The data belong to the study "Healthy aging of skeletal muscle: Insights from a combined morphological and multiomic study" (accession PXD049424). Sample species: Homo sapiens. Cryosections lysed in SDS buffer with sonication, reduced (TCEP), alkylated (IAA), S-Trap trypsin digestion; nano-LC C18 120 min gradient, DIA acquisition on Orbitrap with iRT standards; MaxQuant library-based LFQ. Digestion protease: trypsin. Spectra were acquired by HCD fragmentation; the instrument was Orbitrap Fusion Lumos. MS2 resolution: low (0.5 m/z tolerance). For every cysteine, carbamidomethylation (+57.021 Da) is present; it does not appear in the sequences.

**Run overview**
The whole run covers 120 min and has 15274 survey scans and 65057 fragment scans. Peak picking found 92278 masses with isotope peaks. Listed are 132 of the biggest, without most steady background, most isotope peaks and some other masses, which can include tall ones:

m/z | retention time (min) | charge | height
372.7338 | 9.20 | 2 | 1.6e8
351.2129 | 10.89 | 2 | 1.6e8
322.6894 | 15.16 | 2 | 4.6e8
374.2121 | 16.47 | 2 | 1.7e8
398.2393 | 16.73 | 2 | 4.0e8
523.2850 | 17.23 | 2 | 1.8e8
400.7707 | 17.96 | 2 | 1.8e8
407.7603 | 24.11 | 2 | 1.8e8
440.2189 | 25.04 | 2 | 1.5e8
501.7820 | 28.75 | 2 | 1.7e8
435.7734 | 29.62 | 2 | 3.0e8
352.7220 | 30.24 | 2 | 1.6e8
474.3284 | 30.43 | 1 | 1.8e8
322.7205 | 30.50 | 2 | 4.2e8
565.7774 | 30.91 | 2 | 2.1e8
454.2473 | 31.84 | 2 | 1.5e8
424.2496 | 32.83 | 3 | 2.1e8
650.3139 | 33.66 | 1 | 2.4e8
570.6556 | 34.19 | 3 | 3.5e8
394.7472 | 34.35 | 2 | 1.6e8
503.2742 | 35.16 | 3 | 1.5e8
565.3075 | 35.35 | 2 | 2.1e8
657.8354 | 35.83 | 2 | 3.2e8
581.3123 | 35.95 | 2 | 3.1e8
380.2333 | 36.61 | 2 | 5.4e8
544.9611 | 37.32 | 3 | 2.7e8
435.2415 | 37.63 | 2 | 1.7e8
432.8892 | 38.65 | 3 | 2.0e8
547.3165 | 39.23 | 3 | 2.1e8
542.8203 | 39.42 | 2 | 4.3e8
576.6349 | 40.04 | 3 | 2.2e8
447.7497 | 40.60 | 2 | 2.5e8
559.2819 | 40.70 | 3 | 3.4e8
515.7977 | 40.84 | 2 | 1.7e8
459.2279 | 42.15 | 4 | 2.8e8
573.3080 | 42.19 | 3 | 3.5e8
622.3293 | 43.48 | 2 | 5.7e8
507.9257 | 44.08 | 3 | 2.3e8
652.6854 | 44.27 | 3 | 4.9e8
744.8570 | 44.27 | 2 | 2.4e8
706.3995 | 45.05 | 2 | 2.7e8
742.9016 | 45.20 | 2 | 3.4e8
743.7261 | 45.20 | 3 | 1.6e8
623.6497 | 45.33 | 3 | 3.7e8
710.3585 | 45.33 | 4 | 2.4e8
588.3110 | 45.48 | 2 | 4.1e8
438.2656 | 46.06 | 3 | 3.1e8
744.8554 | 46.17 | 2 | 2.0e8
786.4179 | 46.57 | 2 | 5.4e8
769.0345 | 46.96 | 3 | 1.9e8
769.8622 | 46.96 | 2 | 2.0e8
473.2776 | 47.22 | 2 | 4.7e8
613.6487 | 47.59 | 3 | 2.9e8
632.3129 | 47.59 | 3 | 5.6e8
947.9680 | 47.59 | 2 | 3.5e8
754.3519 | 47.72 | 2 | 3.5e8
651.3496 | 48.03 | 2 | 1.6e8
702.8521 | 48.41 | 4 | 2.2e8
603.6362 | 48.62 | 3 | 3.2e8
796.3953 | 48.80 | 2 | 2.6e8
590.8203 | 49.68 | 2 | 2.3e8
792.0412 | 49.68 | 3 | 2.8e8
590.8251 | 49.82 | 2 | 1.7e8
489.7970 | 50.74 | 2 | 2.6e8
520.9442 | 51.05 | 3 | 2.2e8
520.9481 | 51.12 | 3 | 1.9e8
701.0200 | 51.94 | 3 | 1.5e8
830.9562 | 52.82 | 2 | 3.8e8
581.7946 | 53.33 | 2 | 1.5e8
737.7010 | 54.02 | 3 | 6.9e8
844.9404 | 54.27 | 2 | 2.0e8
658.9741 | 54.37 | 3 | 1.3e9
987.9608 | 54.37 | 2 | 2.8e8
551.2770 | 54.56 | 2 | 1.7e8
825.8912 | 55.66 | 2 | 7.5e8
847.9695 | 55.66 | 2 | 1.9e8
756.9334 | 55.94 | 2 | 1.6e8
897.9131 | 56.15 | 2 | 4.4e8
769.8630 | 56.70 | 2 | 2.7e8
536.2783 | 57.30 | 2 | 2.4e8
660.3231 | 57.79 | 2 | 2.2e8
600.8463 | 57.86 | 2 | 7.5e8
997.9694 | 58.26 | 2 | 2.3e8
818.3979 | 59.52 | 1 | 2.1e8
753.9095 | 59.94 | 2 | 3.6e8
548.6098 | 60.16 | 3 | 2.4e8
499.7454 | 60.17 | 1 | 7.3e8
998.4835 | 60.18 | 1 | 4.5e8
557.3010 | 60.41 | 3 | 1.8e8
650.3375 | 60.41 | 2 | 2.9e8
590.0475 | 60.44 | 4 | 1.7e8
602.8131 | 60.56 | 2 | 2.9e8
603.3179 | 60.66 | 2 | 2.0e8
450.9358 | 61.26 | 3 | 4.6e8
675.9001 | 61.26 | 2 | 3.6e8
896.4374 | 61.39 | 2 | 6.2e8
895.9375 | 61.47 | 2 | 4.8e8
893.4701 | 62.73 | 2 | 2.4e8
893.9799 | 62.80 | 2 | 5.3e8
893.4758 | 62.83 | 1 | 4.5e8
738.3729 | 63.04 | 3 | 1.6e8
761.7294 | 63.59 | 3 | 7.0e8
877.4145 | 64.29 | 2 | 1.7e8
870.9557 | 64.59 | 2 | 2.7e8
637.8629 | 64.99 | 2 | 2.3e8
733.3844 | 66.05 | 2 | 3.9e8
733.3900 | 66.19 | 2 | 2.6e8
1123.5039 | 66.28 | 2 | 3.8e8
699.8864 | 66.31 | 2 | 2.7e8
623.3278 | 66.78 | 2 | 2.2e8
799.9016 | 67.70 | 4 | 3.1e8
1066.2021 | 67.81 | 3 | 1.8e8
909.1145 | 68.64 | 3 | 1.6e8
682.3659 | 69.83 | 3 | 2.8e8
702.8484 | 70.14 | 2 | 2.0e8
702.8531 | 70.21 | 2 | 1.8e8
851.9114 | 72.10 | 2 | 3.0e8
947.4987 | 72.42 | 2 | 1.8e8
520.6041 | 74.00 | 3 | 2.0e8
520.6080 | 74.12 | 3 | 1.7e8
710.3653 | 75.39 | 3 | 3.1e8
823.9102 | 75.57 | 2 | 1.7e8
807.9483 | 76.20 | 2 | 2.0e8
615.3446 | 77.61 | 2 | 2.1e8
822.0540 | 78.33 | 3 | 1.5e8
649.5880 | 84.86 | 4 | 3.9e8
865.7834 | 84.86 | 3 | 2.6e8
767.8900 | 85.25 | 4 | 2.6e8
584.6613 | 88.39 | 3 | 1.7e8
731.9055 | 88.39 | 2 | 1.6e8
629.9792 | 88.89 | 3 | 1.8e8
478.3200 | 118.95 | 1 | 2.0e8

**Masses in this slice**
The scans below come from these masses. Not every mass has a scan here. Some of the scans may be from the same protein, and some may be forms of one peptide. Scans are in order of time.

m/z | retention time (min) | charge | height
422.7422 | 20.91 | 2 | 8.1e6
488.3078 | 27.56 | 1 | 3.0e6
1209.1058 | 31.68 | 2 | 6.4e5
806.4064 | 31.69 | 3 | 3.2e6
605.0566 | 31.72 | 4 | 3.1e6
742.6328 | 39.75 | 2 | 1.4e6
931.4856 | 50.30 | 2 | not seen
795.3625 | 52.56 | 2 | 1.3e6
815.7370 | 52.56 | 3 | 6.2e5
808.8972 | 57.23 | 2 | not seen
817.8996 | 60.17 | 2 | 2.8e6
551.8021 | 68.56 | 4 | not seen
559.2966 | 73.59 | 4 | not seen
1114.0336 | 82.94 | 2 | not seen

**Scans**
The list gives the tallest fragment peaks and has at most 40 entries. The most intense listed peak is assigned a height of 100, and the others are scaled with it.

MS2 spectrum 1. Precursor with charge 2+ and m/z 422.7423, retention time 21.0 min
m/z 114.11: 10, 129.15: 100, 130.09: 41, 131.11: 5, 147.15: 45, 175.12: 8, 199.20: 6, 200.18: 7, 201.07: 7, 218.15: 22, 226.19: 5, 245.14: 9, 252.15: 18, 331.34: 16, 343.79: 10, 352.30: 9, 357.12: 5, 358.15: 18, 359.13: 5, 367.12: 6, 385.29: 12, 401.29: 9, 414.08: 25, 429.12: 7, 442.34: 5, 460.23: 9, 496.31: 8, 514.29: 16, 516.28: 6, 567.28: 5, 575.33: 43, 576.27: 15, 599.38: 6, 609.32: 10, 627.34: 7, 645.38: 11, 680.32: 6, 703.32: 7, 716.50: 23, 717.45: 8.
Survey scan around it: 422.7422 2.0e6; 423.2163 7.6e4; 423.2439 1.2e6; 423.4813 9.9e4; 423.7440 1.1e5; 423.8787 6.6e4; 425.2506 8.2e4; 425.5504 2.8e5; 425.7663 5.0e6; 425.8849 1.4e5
Likeliest peptide: not identified

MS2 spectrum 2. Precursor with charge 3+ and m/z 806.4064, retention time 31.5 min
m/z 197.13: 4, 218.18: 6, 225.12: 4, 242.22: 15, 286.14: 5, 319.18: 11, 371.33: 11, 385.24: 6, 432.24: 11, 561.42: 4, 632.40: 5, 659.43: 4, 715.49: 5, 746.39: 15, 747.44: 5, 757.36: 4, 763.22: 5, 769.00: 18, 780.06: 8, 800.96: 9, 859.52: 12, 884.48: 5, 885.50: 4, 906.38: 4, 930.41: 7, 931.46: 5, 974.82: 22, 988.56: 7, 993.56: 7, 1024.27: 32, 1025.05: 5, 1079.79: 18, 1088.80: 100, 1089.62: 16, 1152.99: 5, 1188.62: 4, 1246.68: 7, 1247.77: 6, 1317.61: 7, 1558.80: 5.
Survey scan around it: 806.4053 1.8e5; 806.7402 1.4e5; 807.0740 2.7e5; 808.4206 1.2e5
Likeliest peptide: IKEVTERAEDEEEINAELTAK
Posterior probability: 99%
Ions assigned: 218.18 -> y2 +AK; 319.18 -> y3 +T; 432.24 -> y4 +L; 561.42 -> y5 +E; 632.40 -> y6 +A; 746.39 -> y7 +N; 859.52 -> y8 +I; 988.56 -> y9 +E; 1246.68 -> y11 +EE; 974.82 -> y17²⁺; 1024.27 -> y18²⁺ +V; 1088.80 -> y19²⁺ +E; 769.00 -> y20³⁺ +K; 242.22 -> b2 +IK; 371.33 -> b3 +E; 286.14 -> b5²⁺ +VT; 715.49 -> b12²⁺; 1558.80 -> b13 +E; 780.06 -> b13²⁺; 993.56 -> b17²⁺; 1079.79 -> y19-H2O²⁺; 225.12 -> b2-NH3; 884.48 -> b15-H2O²⁺; 747.44 -> y7 iso1; 1247.77 -> y11 iso1

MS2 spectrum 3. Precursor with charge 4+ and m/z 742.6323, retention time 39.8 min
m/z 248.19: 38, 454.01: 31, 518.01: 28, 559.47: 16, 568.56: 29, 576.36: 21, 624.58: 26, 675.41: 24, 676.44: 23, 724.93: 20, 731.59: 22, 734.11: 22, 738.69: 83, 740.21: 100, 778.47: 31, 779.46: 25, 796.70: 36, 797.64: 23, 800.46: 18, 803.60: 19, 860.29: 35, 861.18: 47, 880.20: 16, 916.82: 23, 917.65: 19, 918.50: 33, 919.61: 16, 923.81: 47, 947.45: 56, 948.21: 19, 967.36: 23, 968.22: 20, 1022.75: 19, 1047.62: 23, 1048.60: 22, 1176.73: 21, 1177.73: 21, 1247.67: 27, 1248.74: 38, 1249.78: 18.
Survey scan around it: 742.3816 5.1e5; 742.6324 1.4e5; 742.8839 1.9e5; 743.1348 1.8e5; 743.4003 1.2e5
Likeliest peptide: KALQEAHQQTLDDLQAEEDKVNTLTK at M+1
Posterior probability: 35%
Runners-up: KALQEAHQQTLDDLQ[Deamidated]AEEDKVNTLTK - 20%; KALQ[Deamidated]EAHQQTLDDLQAEEDKVNTLTK - 10%; KALQEAHQ[Deamidated]QTLDDLQAEEDKVNTLTK - 10%
Ions assigned, assuming the first: 248.19 -> y2 +TK; 576.36 -> y5 +NTL; 675.41 -> y6 +V; 803.60 -> y7 +K; 918.50 -> y8 +D; 1047.62 -> y9 +E; 1176.73 -> y10 +E; 1247.67 -> y11 +A; 624.58 -> y11²⁺; 916.82 -> y16²⁺; 967.36 -> y17²⁺ +T; 778.47 -> b7; 454.01 -> b8²⁺ +Q; 518.01 -> b9²⁺ +Q; 568.56 -> b10²⁺ +T; 1248.74 -> b11 +L; 740.21 -> b13²⁺ +DD; 796.70 -> b14²⁺ +L; 860.29 -> y15²⁺ or b15²⁺; 919.61 -> y8 iso1; 1249.78 -> b11 iso1

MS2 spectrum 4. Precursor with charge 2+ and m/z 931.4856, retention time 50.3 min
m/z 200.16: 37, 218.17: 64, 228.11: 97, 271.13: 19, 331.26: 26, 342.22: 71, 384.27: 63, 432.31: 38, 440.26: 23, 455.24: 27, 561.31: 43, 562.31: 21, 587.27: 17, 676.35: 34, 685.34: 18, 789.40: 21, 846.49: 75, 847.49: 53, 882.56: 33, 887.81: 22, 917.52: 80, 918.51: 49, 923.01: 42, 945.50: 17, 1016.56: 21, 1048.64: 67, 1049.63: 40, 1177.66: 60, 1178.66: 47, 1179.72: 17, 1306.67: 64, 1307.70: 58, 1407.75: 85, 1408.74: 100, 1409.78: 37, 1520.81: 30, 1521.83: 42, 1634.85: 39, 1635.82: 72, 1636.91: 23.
Likeliest peptide: VKNLTEEMAGLDETIAK
Posterior probability: 99%
Ions assigned: 218.17 -> y2 +AK; 331.26 -> y3 +I; 432.31 -> y4 +T; 561.31 -> y5 +E; 676.35 -> y6 +D; 789.40 -> y7 +L; 846.49 -> y8 +G; 917.52 -> y9 +A; 1048.64 -> y10 +M; 1177.66 -> y11 +E; 1306.67 -> y12 +E; 1407.75 -> y13 +T; 1520.81 -> y14 +L; 1634.85 -> y15 +N; 228.11 -> b2 +VK; 342.22 -> b3 +N; 455.24 -> b4 +L; 685.34 -> b6 +TE; 945.50 -> b8 +EM; 1016.56 -> b9 +A; 200.16 -> a2 or y2-H2O; 562.31 -> y5 iso1; 918.51 -> y9 iso1; 1049.63 -> y10 iso1; 1178.66 -> y11 iso1; 1307.70 -> y12 iso1

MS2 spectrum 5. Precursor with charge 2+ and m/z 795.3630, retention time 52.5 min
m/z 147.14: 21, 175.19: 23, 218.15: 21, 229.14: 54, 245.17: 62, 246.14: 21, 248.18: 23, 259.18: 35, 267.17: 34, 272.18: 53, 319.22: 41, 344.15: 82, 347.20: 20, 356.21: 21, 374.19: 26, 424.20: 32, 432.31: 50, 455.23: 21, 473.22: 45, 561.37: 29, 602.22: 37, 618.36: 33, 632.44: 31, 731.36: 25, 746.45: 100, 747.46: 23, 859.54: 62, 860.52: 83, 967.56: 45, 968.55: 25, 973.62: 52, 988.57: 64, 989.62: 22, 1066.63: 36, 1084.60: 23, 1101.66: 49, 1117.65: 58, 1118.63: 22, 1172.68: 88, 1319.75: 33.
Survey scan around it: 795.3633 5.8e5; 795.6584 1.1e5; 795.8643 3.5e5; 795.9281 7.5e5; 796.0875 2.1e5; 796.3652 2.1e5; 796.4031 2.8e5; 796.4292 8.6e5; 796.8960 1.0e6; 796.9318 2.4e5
Against scan 2, this peptide measures about 827.49 Da lighter. Shared peaks include scan 2's y2, y3, y4, y5, y6, y7, y8 and y9. Shifted by that mass: scan 2's b13 to 731.36 (b6 here).
Likeliest peptide: [Formyl]-AEDEEEINAELTAK
Posterior probability: 90%
Ions assigned: 147.14 -> y1 +K; 218.15 -> y2 +A; 319.22 -> y3 +T; 432.31 -> y4 +L; 561.37 -> y5 +E; 632.44 -> y6 +A; 746.45 -> y7 +N; 374.19 -> y7²⁺; 859.54 -> y8 +I; 988.57 -> y9 +E; 1117.65 -> y10 +E; 229.14 -> b2 +[Formyl]-AE; 344.15 -> b3 +D; 473.22 -> b4 +E; 602.22 -> b5 +E; 731.36 -> b6 +E; 455.23 -> b4-H2O; 747.46 -> y7 iso1; 989.62 -> y9 iso1; 1118.63 -> y10 iso1

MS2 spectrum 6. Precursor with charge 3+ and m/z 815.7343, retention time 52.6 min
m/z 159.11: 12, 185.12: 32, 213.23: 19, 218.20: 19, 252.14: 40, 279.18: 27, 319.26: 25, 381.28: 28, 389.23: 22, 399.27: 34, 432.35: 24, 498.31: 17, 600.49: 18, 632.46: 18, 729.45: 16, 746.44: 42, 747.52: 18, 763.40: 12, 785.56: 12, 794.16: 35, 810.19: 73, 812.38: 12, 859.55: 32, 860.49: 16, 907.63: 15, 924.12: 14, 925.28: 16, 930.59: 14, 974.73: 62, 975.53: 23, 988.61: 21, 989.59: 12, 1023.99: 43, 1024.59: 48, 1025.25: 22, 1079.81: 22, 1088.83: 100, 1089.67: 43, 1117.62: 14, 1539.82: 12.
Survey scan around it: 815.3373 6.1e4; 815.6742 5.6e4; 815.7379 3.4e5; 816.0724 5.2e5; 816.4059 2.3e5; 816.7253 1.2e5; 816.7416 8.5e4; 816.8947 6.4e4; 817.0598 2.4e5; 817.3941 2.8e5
Compared with scan 2, the neutral mass is about 27.98 Da heavier. Shared peaks include scan 2's y4, y6, y7, y8, y9, y17²⁺, y18²⁺ and y19²⁺. Moved by the same mass, divided by the ion's charge: that scan's b3 to 399.27, b13²⁺ to 794.16.
Likeliest peptide: [Formyl]-IKEVTERAEDEEEINAELTAK
Posterior probability: 85%
Ions assigned: 218.20 -> y2 +AK; 319.26 -> y3 +T; 432.35 -> y4 +L; 632.46 -> y6 +AE; 746.44 -> y7 +N; 859.55 -> y8 +I; 988.61 -> y9 +E; 1117.62 -> y10 +E; 924.12 -> y16²⁺; 974.73 -> y17²⁺ +T; 1023.99 -> y18²⁺ +V; 1088.83 -> y19²⁺ +E; 399.27 -> b3 +[Formyl]-IKE; 498.31 -> b4 +V; 600.49 -> b10²⁺; 794.16 -> b13²⁺ +EEE; 907.63 -> b15²⁺ +IN; 1079.81 -> y19-H2O²⁺; 252.14 -> b2-H2O; 381.28 -> b3-H2O; 729.45 -> b12²⁺ or y7-NH3; 810.19 -> precursor-H2O³⁺; 747.52 -> y7 iso1; 860.49 -> y8 iso1; 989.59 -> y9 iso1

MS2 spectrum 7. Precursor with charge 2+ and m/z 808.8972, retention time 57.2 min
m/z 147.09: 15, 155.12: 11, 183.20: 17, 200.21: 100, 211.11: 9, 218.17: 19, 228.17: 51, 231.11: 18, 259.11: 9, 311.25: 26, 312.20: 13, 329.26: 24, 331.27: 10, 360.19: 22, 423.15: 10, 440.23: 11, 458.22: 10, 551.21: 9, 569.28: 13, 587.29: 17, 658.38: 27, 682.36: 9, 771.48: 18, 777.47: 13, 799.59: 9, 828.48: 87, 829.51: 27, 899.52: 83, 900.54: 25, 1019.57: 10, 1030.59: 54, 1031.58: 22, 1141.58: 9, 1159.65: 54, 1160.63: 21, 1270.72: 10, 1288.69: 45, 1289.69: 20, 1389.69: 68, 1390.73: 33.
Likeliest peptide: NLTEEMAGLD[Dehydrated]ETIAK
Posterior probability: 45%
Runners-up: NLTEEMAGLDET[Dehydrated]IAK - 25%; NLTEEMAGLDE[Dehydrated]TIAK - 15%
Same sequence; the site is what is uncertain.
Ions assigned, assuming the first: 147.09 -> y1 +K; 218.17 -> y2 +A; 331.27 -> y3 +I; 658.38 -> y6 +D[Dehydrated]ET; 771.48 -> y7 +L; 828.48 -> y8 +G; 899.52 -> y9 +A; 1030.59 -> y10 +M; 1159.65 -> y11 +E; 1288.69 -> y12 +E; 1389.69 -> y13 +T; 228.17 -> b2 +NL; 329.26 -> b3 +T; 458.22 -> b4 +E; 587.29 -> b5 +E; 1141.58 -> y11-H2O; 1270.72 -> y12-H2O; 211.11 -> b2-NH3; 311.25 -> b3-H2O; 440.23 -> b4-H2O; 569.28 -> b5-H2O; 200.21 -> a2; 829.51 -> y8 iso1; 900.54 -> y9 iso1; 1031.58 -> y10 iso1; 1160.63 -> y11 iso1; 1289.69 -> y12 iso1; 1390.73 -> y13 iso1

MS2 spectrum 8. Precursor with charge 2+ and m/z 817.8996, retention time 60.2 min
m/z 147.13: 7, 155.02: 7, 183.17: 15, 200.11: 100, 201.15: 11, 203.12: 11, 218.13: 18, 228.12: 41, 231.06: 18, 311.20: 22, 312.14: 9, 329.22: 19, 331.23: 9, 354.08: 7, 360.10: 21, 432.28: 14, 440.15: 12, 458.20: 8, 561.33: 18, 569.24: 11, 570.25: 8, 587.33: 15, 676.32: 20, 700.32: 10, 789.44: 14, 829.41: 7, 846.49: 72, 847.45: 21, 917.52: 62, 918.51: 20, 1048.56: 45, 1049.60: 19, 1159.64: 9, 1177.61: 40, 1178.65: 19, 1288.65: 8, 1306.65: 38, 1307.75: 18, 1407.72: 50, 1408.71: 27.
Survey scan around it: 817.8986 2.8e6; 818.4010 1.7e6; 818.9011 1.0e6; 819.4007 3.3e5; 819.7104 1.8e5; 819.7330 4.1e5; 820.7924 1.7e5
Compared with scan 4, the neutral mass is about 227.17 Da lighter. The peaks in common include scan 4's y6, y7, y8, y9, y10, y11, y12 and y13. Shifted by that mass: that scan's b4 to 228.12 (b2 here), b6 to 458.20 (b4 here).
Likeliest peptide: NLTEEMAGLDETIAK
Posterior probability: 99%
Ions assigned: 147.13 -> y1 +K; 218.13 -> y2 +A; 331.23 -> y3 +I; 432.28 -> y4 +T; 561.33 -> y5 +E; 676.32 -> y6 +D; 789.44 -> y7 +L; 846.49 -> y8 +G; 917.52 -> y9 +A; 1048.56 -> y10 +M; 1177.61 -> y11 +E; 1306.65 -> y12 +E; 1407.72 -> y13 +T; 228.12 -> b2 +NL; 329.22 -> b3 +T; 458.20 -> b4 +E; 587.33 -> b5 +E; 1159.64 -> y11-H2O; 1288.65 -> y12-H2O; 311.20 -> b3-H2O; 440.15 -> b4-H2O; 569.24 -> b5-H2O; 700.32 -> b6-H2O; 200.11 -> a2; 847.45 -> y8 iso1; 918.51 -> y9 iso1; 1049.60 -> y10 iso1; 1178.65 -> y11 iso1; 1307.75 -> y12 iso1; 1408.71 -> y13 iso1

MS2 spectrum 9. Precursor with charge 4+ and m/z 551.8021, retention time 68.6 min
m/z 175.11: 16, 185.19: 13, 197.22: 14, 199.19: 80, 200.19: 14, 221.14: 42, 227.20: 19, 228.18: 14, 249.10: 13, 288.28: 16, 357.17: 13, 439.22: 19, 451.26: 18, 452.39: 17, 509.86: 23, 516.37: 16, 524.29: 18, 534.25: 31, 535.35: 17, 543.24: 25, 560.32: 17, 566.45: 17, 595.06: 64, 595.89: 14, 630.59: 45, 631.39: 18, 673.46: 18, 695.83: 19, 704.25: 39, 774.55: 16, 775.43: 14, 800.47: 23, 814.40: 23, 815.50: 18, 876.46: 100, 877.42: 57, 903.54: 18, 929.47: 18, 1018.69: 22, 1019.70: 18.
Against scan 4, this peptide measures about 342.22 Da heavier. Moved by the same mass: that scan's y2 to 560.32 (y5 here), y3 to 673.46 (y6 here), y4 to 774.55 (y7 here), y5 to 903.54 (y8 here), y6 to 1018.69 (y9 here).
Likeliest peptide: VKNLTEEMAGLDETIAKLTK
Posterior probability: 99%
Ions assigned: 560.32 -> y5; 673.46 -> y6 +I; 774.55 -> y7 +T; 903.54 -> y8 +E; 1018.69 -> y9 +D; 509.86 -> y9²⁺; 566.45 -> y10²⁺ +L; 595.06 -> y11²⁺ +G; 630.59 -> y12²⁺ +A; 695.83 -> y13²⁺ +M; 814.40 -> b7; 543.24 -> y5-NH3; 1019.70 -> y9 iso1

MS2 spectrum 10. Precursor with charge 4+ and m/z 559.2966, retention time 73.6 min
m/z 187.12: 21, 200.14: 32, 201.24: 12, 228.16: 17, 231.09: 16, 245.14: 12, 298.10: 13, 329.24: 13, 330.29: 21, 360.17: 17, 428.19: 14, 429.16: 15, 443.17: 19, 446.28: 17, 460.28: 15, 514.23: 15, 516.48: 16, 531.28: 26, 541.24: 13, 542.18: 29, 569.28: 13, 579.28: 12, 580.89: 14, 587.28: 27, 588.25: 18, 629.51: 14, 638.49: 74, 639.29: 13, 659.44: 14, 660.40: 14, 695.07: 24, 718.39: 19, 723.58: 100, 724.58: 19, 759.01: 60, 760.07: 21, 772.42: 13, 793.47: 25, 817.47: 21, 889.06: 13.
Relative to scan 8, the neutral mass is about 599.37 Da heavier. Shared peaks include scan 8's b2, b3 and b5. Moved by the same mass: that scan's y2 to 817.47 (y7 here).
Likeliest peptide: NLTEEMAGLDETIAKLTKEK
Posterior probability: 99%
Ions assigned: 817.47 -> y7; 516.48 -> y9²⁺ +TI; 580.89 -> y10²⁺ +E; 638.49 -> y11²⁺ +D; 695.07 -> y12²⁺ +L; 723.58 -> y13²⁺ +G; 759.01 -> y14²⁺ +A; 889.06 -> y16²⁺ +EM; 228.16 -> b2 +NL; 329.24 -> b3 +T; 587.28 -> b5 +EE; 718.39 -> b6 +M; 569.28 -> b5-H2O; 772.42 -> b7-NH3; 200.14 -> a2

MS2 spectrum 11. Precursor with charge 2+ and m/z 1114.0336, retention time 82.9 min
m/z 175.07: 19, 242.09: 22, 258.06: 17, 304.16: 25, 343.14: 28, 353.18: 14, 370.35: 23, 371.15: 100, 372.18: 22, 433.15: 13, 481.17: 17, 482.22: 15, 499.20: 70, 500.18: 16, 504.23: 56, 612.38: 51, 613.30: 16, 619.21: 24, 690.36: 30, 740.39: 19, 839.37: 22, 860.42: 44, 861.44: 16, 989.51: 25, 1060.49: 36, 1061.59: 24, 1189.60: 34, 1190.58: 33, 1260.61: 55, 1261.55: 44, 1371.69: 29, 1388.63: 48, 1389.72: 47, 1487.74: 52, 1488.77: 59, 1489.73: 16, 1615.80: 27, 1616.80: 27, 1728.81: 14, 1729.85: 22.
Likeliest peptide: [Formyl]-NDLQLQVQAEAEGLADAEER
Posterior probability: 65%
Ions assigned: 175.07 -> y1 +R; 304.16 -> y2 +E; 433.15 -> y3 +E; 504.23 -> y4 +A; 619.21 -> y5 +D; 690.36 -> y6 +A; 860.42 -> y8 +GL; 989.51 -> y9 +E; 1060.49 -> y10 +A; 1189.60 -> y11 +E; 1260.61 -> y12 +A; 1388.63 -> y13 +Q; 1487.74 -> y14 +V; 1615.80 -> y15 +Q; 1728.81 -> y16 +L; 258.06 -> b2 +[Formyl]-ND; 371.15 -> b3 +L; 499.20 -> b4 +Q; 612.38 -> b5 +L; 740.39 -> b6 +Q; 839.37 -> b7 +V; 1371.69 -> y13-NH3; 353.18 -> b3-H2O; 481.17 -> b4-H2O; 343.14 -> a3; 372.18 -> b3 iso1; 500.18 -> b4 iso1; 613.30 -> b5 iso1; 861.44 -> y8 iso1; 1061.59 -> y10 iso1; 1261.55 -> y12 iso1; 1389.72 -> y13 iso1; 1488.77 -> y14 iso1; 1616.80 -> y15 iso1

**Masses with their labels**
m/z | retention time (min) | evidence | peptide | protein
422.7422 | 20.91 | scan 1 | unknown | -
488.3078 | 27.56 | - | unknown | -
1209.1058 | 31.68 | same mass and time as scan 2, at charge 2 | IKEVTERAEDEEEINAELTAK | MYH2 (or a close relative)
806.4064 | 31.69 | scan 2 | IKEVTERAEDEEEINAELTAK | MYH2 (or a close relative)
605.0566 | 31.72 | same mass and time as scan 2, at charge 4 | IKEVTERAEDEEEINAELTAK | MYH2 (or a close relative)
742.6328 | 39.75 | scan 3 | KALQEAHQQTLDDLQAEEDKVNTLTK at M+1 (only a guess) | MYH2 (or a close relative), if the peptide is right
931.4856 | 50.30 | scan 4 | VKNLTEEMAGLDETIAK | MYH2 (or a close relative)
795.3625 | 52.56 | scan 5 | [Formyl]-AEDEEEINAELTAK | MYH2 (or a close relative)
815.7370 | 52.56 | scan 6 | [Formyl]-IKEVTERAEDEEEINAELTAK | MYH2 (or a close relative)
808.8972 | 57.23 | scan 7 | NLTEEMAGLD[Dehydrated]ETIAK (site uncertain) | MYH2 (or a close relative)
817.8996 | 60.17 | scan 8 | NLTEEMAGLDETIAK | MYH2 (or a close relative)
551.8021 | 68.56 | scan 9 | VKNLTEEMAGLDETIAKLTK | MYH2 (or a close relative)
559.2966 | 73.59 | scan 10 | NLTEEMAGLDETIAKLTKEK | MYH2 (or a close relative)
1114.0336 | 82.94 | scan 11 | [Formyl]-NDLQLQVQAEAEGLADAEER (uncertain) | MYH2, if the peptide is right

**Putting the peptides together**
- Scans 2, 4, 5, 6, 7, 8, 9 and 10: 6 peptides of Myosin-2 (MYH2, Q9UKX2). These scans cover residues 925-945 and 981-1002 of its 1941 residues. Each could also come from a close relative. Scans 3 and 11 may belong here too.